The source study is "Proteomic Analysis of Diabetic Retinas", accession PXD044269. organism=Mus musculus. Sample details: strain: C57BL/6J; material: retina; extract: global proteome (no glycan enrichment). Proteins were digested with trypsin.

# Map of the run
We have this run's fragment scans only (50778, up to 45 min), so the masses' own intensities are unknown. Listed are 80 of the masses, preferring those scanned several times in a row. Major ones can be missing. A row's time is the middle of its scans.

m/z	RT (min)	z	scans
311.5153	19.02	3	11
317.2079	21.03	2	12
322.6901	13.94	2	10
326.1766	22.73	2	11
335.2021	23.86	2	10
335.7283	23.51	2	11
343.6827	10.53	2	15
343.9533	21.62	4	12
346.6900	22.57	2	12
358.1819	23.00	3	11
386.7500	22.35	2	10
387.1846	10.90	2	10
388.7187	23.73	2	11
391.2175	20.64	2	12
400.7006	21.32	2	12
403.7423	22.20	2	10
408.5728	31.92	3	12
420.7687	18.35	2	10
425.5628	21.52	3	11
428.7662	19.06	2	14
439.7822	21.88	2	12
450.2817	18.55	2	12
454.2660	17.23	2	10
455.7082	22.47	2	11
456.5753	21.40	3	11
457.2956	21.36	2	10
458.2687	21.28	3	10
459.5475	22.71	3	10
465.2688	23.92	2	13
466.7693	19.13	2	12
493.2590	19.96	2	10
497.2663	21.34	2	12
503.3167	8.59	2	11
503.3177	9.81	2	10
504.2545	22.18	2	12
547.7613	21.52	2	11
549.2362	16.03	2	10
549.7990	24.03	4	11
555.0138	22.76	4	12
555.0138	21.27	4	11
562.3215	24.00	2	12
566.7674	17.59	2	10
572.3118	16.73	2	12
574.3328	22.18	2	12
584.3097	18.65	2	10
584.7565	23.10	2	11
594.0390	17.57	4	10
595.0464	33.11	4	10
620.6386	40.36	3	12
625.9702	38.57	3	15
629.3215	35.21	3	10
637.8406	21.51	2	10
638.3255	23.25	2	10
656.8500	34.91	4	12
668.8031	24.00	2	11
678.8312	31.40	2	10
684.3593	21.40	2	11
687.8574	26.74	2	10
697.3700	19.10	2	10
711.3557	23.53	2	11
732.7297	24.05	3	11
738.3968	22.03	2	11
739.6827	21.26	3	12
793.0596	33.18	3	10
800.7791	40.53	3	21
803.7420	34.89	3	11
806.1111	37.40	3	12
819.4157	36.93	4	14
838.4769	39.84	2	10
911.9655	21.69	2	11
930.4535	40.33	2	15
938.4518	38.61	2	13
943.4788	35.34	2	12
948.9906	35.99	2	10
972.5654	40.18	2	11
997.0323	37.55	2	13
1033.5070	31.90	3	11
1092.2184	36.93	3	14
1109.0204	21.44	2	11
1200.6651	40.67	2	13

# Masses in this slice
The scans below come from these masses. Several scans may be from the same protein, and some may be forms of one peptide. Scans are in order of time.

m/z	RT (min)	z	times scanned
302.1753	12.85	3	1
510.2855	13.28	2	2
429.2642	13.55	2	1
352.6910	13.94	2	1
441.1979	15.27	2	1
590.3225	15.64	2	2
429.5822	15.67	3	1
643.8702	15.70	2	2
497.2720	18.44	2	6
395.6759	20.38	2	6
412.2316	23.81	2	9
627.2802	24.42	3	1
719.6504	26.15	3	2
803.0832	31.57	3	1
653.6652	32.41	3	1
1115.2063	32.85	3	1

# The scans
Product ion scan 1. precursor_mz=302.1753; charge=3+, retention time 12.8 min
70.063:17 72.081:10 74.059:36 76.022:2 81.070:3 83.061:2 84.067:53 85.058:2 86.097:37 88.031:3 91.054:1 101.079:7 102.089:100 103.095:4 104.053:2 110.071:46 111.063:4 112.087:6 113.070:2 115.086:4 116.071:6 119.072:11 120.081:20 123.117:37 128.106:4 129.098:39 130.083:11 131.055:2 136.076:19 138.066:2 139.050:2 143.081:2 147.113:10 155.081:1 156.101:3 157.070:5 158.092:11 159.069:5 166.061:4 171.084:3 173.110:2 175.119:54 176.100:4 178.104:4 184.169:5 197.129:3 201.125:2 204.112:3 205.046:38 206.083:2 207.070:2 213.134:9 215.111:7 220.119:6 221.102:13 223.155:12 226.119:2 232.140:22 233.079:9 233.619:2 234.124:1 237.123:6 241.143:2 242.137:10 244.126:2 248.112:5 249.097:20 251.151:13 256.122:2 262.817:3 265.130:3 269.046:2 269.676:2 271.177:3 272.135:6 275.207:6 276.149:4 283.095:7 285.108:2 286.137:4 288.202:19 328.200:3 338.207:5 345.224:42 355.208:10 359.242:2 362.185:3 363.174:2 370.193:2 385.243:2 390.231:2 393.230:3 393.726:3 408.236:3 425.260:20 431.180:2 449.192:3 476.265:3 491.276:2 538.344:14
Explained peaks: 74.059: a1, 86.097: immonium L/I, 110.071: immonium H, 112.087: immonium R-NH3, 158.092: y1-NH3, 175.119: y1, 213.134: y3^2, 269.676: y4^2, 271.177: y2-NH3, 288.202: y2, 338.207: y5^2, 393.726: y6-NH3^2, 408.236: y3-NH3, 425.260: y3, 538.344: y4
Rank 1: TQHLHLR
Confidence: high, 99%
Source protein: Leukotriene A-4 hydrolase (Lta4h, P24527)

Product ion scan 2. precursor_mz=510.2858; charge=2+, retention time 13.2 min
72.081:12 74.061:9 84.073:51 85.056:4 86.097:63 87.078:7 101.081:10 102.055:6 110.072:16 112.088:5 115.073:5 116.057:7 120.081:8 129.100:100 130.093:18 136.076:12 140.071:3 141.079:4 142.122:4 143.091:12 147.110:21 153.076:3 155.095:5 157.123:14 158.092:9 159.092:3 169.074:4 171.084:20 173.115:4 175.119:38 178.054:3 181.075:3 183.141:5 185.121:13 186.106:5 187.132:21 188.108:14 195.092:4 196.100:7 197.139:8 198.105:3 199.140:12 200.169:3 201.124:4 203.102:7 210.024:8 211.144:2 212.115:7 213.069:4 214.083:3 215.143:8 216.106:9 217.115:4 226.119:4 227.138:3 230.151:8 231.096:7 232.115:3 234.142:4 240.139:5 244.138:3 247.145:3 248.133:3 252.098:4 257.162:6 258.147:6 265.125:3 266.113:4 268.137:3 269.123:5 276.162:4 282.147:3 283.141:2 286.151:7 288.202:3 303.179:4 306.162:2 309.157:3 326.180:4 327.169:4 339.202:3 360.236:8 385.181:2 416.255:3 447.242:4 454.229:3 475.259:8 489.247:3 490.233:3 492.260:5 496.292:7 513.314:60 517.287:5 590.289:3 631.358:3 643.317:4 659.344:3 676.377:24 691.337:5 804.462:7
Explained peaks: 74.061: immonium T, 86.097: immonium L/I, 112.088: immonium R-NH3, 136.076: immonium Y, 158.092: y1-NH3, 175.119: y1, 257.162: y4^2, 286.151: y2-NH3, 303.179: y2, 326.180: b3-H2O, 327.169: b3-NH3, 339.202: internal PIQ, 416.255: y3, 489.247: b4-H2O, 490.233: b4-NH3, 496.292: y4-NH3, 513.314: y4, 659.344: y5-NH3, 676.377: y5, 804.462: y6
Rank 1: NTKYPIQR
Confidence: high, 99%
Source protein: Cytoplasmic dynein 1 heavy chain 1 (Dync1h1, Q9JHU4)

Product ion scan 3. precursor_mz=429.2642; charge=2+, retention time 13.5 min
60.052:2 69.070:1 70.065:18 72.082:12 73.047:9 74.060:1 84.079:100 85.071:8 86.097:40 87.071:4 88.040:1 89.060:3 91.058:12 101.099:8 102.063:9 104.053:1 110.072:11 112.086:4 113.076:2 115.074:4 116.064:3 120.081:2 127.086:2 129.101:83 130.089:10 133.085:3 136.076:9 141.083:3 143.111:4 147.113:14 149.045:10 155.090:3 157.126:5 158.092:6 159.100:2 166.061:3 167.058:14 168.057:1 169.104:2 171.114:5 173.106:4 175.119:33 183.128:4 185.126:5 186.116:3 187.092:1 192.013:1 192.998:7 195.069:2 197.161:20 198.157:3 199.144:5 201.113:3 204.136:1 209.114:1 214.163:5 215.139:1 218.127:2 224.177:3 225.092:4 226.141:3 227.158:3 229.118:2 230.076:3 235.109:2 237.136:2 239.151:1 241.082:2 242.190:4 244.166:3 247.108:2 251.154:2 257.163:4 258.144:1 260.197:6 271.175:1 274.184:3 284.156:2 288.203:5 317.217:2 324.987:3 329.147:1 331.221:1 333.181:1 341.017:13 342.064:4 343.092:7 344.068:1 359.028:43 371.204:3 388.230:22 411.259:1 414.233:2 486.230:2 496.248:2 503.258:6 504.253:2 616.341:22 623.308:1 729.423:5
Explained peaks: 72.082: immonium V, 86.097: immonium L/I, 88.040: immonium D, 112.086: immonium R-NH3, 158.092: y1-NH3, 175.119: y1, 224.177: b2-H2O, 242.190: b2, 257.163: y2-NH3, 274.184: y2, 284.156: b5-NH3^2, 329.147: internal DNV, 371.204: y3-NH3, 388.230: y3, 486.230: y4-NH3, 503.258: y4, 616.341: y5, 729.423: y6
Rank 1: KIIDNVR
Confidence: high, 99%
Source protein: Cytoplasmic dynein 1 heavy chain 1 (Dync1h1, Q9JHU4)

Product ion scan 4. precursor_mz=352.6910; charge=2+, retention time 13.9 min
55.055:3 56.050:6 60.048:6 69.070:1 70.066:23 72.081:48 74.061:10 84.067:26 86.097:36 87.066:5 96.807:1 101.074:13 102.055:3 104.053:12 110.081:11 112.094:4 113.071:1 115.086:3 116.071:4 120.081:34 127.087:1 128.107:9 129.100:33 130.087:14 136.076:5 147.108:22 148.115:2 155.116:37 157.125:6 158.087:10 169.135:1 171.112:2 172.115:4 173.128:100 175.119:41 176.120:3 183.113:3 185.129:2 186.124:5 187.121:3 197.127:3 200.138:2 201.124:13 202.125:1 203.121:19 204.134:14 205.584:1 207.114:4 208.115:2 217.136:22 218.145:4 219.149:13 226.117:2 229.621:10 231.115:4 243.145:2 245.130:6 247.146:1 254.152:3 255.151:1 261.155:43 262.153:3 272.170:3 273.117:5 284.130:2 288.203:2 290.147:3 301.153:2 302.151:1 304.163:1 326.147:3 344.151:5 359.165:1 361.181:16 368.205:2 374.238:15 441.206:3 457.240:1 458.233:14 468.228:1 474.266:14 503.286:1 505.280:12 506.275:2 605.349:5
Explained peaks: no assignments
Rank 1: unidentified

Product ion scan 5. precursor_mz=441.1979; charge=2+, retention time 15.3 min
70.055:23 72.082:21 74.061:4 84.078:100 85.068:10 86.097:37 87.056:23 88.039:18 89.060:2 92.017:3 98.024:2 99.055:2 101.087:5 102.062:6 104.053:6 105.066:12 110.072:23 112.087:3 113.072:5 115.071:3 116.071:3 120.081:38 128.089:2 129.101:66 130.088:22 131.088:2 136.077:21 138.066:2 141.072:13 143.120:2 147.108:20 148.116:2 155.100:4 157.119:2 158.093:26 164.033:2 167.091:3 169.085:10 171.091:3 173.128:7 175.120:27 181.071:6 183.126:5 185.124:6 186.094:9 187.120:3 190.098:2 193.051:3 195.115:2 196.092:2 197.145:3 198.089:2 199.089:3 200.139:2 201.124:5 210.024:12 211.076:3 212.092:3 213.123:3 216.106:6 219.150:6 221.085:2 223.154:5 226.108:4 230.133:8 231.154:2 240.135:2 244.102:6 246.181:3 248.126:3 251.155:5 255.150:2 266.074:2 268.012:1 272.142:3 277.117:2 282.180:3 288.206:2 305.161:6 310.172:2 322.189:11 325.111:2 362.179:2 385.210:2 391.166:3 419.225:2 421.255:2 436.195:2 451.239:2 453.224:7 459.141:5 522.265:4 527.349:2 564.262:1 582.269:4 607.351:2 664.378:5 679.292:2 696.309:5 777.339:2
Explained peaks: 87.056: a1, 104.053: immonium M, 112.087: immonium R-NH3, 120.081: immonium F, 158.093: a2, 175.120: y1, 305.161: y2-NH3, 322.189: y2, 436.195: y3-NH3, 453.224: y3, 564.262: y4-H2O, 582.269: y4, 679.292: y5-NH3, 696.309: y5
Rank 1: NANEMFR
Confidence: medium, 75%
Source protein: Cytoplasmic dynein 1 heavy chain 1 (Dync1h1, Q9JHU4), if the peptide is right

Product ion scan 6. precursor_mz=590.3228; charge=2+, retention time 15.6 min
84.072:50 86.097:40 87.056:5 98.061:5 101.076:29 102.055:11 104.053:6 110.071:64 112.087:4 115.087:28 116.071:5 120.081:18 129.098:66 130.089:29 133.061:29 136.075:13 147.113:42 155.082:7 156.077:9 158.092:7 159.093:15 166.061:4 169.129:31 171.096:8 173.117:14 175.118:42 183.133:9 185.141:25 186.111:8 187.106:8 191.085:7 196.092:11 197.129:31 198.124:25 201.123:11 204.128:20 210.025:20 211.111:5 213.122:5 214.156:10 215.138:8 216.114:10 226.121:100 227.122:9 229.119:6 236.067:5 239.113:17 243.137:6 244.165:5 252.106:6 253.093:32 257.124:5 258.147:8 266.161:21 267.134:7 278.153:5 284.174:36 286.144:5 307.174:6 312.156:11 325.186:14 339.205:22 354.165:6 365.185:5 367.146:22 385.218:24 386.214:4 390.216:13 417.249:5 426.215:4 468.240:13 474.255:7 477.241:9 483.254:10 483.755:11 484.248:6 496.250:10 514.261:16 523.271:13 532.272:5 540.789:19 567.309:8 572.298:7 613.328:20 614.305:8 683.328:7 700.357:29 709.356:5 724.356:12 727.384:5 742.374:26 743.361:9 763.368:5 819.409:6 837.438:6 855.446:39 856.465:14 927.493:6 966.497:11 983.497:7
Explained peaks: 86.097: immonium L/I, 102.055: immonium E, 110.071: immonium H, 130.089: y1-NH3, 147.113: y1, 197.129: b2, 266.161: y2-H2O, 284.174: y2, 307.174: y5^2, 325.186: b3, 339.205: internal PQI, 385.218: y3, 483.254: y8-H2O^2, 483.755: y8-NH3^2, 496.250: y4-H2O, 514.261: y4, 532.272: y9-NH3^2, 540.789: y9^2, 567.309: b5, 613.328: y5, 724.356: y6-H2O, 742.374: y6, 837.438: y7-H2O, 855.446: y7, 966.497: y8-NH3, 983.497: y8
Rank 1: VPQIEVETHK
Confidence: high, 99%
Source protein: Cytoplasmic dynein 1 heavy chain 1 (Dync1h1, Q9JHU4)

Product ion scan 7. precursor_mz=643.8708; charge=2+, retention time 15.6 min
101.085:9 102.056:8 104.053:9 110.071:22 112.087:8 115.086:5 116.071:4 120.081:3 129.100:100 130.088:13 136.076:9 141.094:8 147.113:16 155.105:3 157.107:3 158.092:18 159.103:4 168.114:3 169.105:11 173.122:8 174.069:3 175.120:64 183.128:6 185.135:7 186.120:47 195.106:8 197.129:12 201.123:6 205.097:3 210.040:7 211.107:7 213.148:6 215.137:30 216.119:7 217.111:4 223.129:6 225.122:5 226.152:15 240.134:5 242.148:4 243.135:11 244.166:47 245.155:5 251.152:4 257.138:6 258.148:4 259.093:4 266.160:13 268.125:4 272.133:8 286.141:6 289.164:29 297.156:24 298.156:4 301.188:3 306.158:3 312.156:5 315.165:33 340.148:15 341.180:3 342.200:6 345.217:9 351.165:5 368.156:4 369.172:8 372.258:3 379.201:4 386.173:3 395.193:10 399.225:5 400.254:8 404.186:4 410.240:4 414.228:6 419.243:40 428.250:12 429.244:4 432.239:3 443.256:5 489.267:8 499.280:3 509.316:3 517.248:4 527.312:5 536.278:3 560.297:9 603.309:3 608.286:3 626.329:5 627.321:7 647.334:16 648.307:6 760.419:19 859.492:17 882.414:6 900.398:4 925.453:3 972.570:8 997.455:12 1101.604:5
Explained peaks: 102.056: immonium E, 129.100: y1-H2O, 130.088: y1-NH3, 147.113: y1, 168.114: b2-H2O, 186.120: b2, 226.152: y2-H2O, 244.166: y2, 286.141: internal STP, 297.156: b3-H2O, 315.165: b3, 342.200: internal EIV, 345.217: y3, 400.254: a4, 410.240: b4-H2O, 414.228: y4-H2O, 419.243: b9-H2O^2, 428.250: b4, 432.239: y4, 489.267: y5, 509.316: b5-H2O, 527.312: b5, 560.297: y6, 647.334: y7, 760.419: y8, 859.492: y9, 972.570: y10, 1101.604: y11
Rank 1: GKEIVLSAGSTPK
Confidence: high, 99%
Source protein: Cytoplasmic dynein 1 heavy chain 1 (Dync1h1, Q9JHU4)

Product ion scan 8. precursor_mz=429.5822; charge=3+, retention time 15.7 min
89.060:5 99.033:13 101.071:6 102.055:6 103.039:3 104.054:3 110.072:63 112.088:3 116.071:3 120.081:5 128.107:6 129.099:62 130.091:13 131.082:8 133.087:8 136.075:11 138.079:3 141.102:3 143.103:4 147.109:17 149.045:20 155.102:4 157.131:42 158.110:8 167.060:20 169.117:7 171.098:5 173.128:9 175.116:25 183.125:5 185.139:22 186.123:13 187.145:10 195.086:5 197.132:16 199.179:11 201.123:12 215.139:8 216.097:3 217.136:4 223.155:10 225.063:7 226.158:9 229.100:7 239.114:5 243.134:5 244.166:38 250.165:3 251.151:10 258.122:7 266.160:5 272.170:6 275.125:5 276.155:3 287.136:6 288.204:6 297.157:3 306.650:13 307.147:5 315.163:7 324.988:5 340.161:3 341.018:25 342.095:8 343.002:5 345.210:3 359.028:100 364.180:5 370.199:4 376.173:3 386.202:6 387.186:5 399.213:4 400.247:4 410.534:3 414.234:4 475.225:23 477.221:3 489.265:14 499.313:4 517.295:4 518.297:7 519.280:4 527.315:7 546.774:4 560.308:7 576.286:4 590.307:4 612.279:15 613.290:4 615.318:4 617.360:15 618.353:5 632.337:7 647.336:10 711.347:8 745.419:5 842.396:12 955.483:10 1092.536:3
Same neutral mass as scan 7, at another charge and at about the same time. Recurring here: that scan's b2, b3, b5, y2, y3, y5, y6 and y7.
Explained peaks: 102.055: immonium E, 186.123: b2, 244.166: y2, 297.157: b3-H2O, 315.163: b3, 345.210: y3, 414.234: y4-H2O, 489.265: y5, 527.315: b5, 560.308: y6, 647.336: y7
Rank 1: GKEIVLSAGSTPK
Confidence: fairly high, 90%
Source protein: Cytoplasmic dynein 1 heavy chain 1 (Dync1h1, Q9JHU4)

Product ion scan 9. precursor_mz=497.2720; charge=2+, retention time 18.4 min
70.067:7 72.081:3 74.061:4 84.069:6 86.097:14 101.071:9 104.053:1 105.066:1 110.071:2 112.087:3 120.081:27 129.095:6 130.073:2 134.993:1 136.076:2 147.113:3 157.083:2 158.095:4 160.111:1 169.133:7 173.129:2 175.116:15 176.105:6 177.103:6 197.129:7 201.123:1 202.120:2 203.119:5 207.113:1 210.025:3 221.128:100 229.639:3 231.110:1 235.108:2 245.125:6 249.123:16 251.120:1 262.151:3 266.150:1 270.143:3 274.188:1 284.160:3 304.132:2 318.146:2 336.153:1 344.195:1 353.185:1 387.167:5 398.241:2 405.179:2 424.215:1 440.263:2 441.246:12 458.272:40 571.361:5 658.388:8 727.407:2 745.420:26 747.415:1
Explained peaks: 70.067: immonium P, 72.081: immonium V, 74.061: a1, 86.097: immonium L/I, 112.087: immonium R-NH3, 120.081: immonium F, 158.095: y1-NH3, 169.133: internal PV-CO, 173.129: internal SI-CO, 197.129: internal PV, 201.123: internal SI, 207.113: internal FS-CO, 221.128: a2, 229.639: y4^2, 231.110: b2-H2O, 235.108: internal FS, 245.125: y2-NH3, 249.123: b2, 262.151: y2, 266.150: internal PVS-H2O, 284.160: internal PVS, 318.146: b3-H2O, 336.153: b3, 344.195: y3-NH3, 405.179: b4-H2O, 440.263: y4-H2O, 441.246: y4-NH3, 458.272: y4, 571.361: y5, 658.388: y6, 727.407: y7-H2O, 745.420: y7
Rank 1: TFSSIPVSR
Confidence: high, 99%
Source protein: Cytoplasmic dynein 1 heavy chain 1 (Dync1h1, Q9JHU4)

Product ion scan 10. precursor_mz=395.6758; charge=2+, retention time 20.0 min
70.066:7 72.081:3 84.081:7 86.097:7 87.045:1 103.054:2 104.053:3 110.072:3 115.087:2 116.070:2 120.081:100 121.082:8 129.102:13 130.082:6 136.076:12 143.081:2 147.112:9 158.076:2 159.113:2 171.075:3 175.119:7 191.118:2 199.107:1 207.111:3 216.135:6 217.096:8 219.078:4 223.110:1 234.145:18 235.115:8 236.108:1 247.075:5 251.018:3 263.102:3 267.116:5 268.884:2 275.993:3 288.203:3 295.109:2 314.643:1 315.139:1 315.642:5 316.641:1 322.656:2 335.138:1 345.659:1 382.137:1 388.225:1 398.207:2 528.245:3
Explained peaks: no assignments
Rank 1: no peptide assigned

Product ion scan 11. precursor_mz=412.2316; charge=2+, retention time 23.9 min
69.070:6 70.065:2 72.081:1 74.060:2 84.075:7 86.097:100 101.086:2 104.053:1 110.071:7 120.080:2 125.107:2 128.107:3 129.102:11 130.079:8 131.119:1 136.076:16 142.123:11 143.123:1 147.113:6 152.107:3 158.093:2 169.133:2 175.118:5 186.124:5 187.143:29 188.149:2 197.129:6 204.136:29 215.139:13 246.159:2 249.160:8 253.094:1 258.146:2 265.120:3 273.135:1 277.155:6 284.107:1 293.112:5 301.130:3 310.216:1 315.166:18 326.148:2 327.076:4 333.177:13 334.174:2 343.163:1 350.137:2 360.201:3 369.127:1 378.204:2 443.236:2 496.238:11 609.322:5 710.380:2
Explained peaks: 74.060: immonium T, 86.097: immonium L/I, 129.102: y1-H2O, 136.076: immonium Y, 147.113: y1, 186.124: y2-H2O, 187.143: a2, 197.129: b2-H2O, 204.136: y2, 215.139: b2, 249.160: internal IY-CO, 265.120: internal YE-CO, 277.155: internal IY, 293.112: internal YE, 310.216: b3-H2O, 315.166: y3-H2O, 333.177: y3, 350.137: internal YEG, 378.204: internal TIY, 496.238: y4, 609.322: y5, 710.380: y6
Rank 1: LTIYEGK
Confidence: fairly high, 85%
Also possible: ITLYEGK (very low, 15%)
The I/L forms fit the peaks equally well.
Source protein: Cytoplasmic dynein 1 heavy chain 1 (Dync1h1, Q9JHU4) (or a close relative)

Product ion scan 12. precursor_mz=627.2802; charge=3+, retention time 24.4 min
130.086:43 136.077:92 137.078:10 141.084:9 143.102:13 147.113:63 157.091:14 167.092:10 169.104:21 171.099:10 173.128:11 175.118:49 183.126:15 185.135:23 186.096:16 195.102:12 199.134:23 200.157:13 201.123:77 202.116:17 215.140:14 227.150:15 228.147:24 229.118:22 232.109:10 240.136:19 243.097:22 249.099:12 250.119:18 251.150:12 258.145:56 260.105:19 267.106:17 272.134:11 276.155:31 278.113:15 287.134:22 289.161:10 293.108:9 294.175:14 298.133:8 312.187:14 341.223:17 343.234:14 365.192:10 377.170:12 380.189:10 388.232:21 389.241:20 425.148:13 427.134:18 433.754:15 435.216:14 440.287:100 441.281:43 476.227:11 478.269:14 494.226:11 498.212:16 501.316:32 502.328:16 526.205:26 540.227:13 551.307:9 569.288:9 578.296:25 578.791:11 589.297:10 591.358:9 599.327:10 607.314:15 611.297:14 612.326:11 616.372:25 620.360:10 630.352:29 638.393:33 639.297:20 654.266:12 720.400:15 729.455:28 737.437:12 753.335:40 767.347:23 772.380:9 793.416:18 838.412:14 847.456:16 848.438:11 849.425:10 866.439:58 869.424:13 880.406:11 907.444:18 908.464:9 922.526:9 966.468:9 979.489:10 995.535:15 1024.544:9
Explained peaks: 136.077: immonium Y, 175.118: y1, 250.119: a2, 260.105: b2-H2O, 272.134: y2-NH3, 278.113: b2, 289.161: y2, 388.232: y3, 425.148: b3, 501.316: y4, 630.352: y5, 793.416: y6
Rank 1: NYM(ox)SNPSYNYEIVNR
Confidence: high, 99%
Source protein: Cytoplasmic dynein 1 heavy chain 1 (Dync1h1, Q9JHU4)

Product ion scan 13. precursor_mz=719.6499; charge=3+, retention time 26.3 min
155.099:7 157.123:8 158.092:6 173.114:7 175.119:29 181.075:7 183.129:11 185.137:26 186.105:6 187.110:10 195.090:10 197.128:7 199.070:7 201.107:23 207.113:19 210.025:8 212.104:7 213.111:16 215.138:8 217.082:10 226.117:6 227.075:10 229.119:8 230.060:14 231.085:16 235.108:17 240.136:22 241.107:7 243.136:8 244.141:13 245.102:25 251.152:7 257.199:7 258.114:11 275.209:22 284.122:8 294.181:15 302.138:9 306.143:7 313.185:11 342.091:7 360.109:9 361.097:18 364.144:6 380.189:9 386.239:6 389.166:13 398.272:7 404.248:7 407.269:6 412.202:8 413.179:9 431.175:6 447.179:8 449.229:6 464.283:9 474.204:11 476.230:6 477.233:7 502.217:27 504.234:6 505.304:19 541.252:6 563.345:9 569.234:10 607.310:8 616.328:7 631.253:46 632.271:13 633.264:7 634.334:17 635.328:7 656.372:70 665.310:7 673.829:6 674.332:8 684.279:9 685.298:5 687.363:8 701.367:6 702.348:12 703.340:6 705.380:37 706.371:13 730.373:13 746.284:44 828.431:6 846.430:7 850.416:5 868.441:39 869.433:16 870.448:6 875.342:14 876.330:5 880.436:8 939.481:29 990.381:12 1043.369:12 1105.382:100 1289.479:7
Explained peaks: 212.104: b2-CH4SO, 257.199: y2-H2O, 275.209: y2, 306.143: internal AYA, 342.091: internal D(-h2o)ED, 386.239: y3-H2O, 404.248: y3, 431.175: internal AETE, 502.217: b4-H2O, 505.304: y4, 616.328: y5-H2O, 631.253: b5-H2O, 634.334: y5, 687.363: y6-H2O, 705.380: y6, 746.284: b6, 850.416: y7-H2O, 868.441: y7, 875.342: b7, 939.481: y8, 1105.382: b9, 1289.479: b11
Rank 1: M(ox)QMLED(-h2o)EDDLAYAETEKK
Confidence: very low, 25%
Also possible: M(ox)QMLEDED(-h2o)DLAYAETEKK (very low, 15%); M(ox)QMLEDEDD(-h2o)LAYAETEKK (very low, 15%); M(ox)QMLE(-h2o)DEDDLAYAETEKK (very low, 15%)
The doubt is over which residue is modified.
Source protein: Cytoplasmic dynein 1 heavy chain 1 (Dync1h1, Q9JHU4), if the peptide is right

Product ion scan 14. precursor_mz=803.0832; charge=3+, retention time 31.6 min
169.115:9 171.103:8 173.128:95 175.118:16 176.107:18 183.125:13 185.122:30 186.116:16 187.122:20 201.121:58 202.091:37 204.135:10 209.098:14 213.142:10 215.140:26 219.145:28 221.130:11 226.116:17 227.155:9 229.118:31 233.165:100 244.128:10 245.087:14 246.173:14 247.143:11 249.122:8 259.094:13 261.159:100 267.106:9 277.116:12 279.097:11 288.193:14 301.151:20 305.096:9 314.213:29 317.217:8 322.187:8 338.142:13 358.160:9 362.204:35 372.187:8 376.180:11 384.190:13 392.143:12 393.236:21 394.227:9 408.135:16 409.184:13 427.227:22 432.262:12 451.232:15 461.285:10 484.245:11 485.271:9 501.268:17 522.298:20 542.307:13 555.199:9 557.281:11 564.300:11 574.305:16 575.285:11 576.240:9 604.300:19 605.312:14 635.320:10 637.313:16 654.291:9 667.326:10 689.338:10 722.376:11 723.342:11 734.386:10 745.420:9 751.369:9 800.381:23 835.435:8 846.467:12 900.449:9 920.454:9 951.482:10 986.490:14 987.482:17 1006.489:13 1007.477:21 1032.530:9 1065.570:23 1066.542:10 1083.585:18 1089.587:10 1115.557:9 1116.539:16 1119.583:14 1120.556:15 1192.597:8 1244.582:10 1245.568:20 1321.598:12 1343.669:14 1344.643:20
Explained peaks: 173.128: a2, 201.121: b2, 244.128: y2-NH3, 261.159: y2, 301.151: internal SNV, 322.187: internal IAH, 362.204: y3, 384.190: b4-H2O, 451.232: internal IAHE, 484.245: b5-NH3, 501.268: b5, 745.420: y7, 846.467: y8, 951.482: b9, 1032.530: y9, 1119.583: y10, 1343.669: y12
Rank 1: SLSNVIAHEISHSWTGNLVTNK
Confidence: fairly high, 90%
Source protein: Leukotriene A-4 hydrolase (Lta4h, P24527)

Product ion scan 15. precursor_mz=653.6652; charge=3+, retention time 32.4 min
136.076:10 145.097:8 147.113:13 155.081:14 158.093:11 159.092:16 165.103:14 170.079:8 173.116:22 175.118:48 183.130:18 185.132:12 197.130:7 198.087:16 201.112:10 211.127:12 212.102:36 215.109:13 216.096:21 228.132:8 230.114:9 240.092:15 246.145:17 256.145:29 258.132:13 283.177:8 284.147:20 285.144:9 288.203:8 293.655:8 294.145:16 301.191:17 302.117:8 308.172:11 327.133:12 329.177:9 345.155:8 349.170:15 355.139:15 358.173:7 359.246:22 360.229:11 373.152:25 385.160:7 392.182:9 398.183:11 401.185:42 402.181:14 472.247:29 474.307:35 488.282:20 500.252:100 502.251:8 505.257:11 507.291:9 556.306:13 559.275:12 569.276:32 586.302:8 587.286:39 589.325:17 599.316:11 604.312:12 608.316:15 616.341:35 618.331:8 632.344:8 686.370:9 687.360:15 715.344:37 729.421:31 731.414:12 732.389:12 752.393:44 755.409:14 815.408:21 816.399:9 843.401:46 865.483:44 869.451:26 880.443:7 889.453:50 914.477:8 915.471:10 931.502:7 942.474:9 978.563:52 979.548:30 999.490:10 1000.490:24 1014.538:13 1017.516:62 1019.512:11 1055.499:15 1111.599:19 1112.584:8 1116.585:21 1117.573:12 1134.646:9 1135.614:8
Explained peaks: 158.093: y1-NH3, 175.118: y1, 197.130: b2-CH4SO, 288.203: y2, 401.185: b4, 402.181: internal QC(cam)I, 488.282: y4, 500.252: b5, 569.276: b6-H2O, 587.286: b6, 599.316: y5-NH3, 616.341: y5, 715.344: b7, 729.421: y6, 815.408: a8, 843.401: b8, 889.453: y7, 914.477: a9, 942.474: b9, 1000.490: y8-NH3, 1017.516: y8, 1116.585: y9
Rank 1: M(ox)LS(-h2o)AVSQQVQC(cam)IQEALR
Confidence: medium, 70%
Also possible: M(ox)LSAVS(-h2o)QQVQC(cam)IQEALR (very low, 15%)
The doubt is over which residue is modified.
Source protein: Cytoplasmic dynein 1 heavy chain 1 (Dync1h1, Q9JHU4)

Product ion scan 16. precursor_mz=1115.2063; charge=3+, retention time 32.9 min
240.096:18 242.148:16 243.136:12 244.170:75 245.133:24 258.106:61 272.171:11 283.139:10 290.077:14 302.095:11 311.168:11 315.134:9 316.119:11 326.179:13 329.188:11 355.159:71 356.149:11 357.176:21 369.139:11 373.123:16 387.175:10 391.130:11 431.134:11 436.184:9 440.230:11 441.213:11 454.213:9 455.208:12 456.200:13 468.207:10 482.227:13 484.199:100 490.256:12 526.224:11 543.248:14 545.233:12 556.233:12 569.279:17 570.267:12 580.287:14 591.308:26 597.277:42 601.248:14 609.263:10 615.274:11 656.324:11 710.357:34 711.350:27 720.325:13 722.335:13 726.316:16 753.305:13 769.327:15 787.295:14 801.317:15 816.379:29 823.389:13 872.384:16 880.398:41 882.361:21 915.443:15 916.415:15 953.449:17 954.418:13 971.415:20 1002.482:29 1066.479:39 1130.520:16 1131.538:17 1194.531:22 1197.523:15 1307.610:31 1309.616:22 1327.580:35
Explained peaks: 240.096: b3-H2O, 244.170: y2, 258.106: b3, 302.095: internal DEG, 355.159: internal PEQ, 357.176: b4, 431.134: internal DEGE, 484.199: internal PEQE, 490.256: y4, 591.308: y5, 597.277: internal PEQEI, 601.248: b6, 787.295: b8, 816.379: y7-CH4SO, 823.389: y14-NH3^2, 880.398: y7, 882.361: b9-H2O, 915.443: y8-CH4SO, 971.415: b10, 1002.482: y9-CH4SO, 1066.479: y9, 1194.531: y10, 1307.610: y11, 1327.580: b13
Rank 1: GEAVDEGEIAENLPEQEILIQSVC(cam)ETM(ox)VPK
Confidence: fairly high, 90%
Source protein: Cytoplasmic dynein 1 heavy chain 1 (Dync1h1, Q9JHU4)

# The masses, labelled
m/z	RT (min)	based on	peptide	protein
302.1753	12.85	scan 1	TQHLHLR	Lta4h
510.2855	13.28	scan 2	NTKYPIQR	Dync1h1
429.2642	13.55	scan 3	KIIDNVR	Dync1h1
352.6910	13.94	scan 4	no label	-
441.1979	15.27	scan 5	NANEMFR (uncertain)	Dync1h1, if the peptide is right
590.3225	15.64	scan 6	VPQIEVETHK	Dync1h1
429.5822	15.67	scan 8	GKEIVLSAGSTPK	Dync1h1
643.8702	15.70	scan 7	GKEIVLSAGSTPK	Dync1h1
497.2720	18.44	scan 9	TFSSIPVSR	Dync1h1
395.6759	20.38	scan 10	no label	-
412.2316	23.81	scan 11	LTIYEGK	Dync1h1 (or a close relative)
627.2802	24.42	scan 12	NYM(ox)SNPSYNYEIVNR	Dync1h1
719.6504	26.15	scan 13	M(ox)QMLED(-h2o)EDDLAYAETEKK (only a guess)	Dync1h1, if the peptide is right
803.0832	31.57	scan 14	SLSNVIAHEISHSWTGNLVTNK	Lta4h
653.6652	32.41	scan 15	M(ox)LS(-h2o)AVSQQVQC(cam)IQEALR (site uncertain)	Dync1h1
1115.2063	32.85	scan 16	GEAVDEGEIAENLPEQEILIQSVC(cam)ETM(ox)VPK	Dync1h1

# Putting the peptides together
- Scans 1 and 14: 2 peptides of Leukotriene A-4 hydrolase (Lta4h, P24527). These scans cover residues 19-25 and 289-310 of its 611 residues.
- Scans 2, 3, 6, 7, 8, 9, 11, 12, 15 and 16: 9 peptides of Cytoplasmic dynein 1 heavy chain 1 (Dync1h1, Q9JHU4). These scans cover residues 367-374, 1278-1284, 1965-1981, 2117-2146, 2284-2290, 2550-2559, 3368-3382, 3909-3921 and 4158-4166 of its 4644 residues. 1 of the peptides could also come from a close relative. Scans 5 and 13 may belong here too.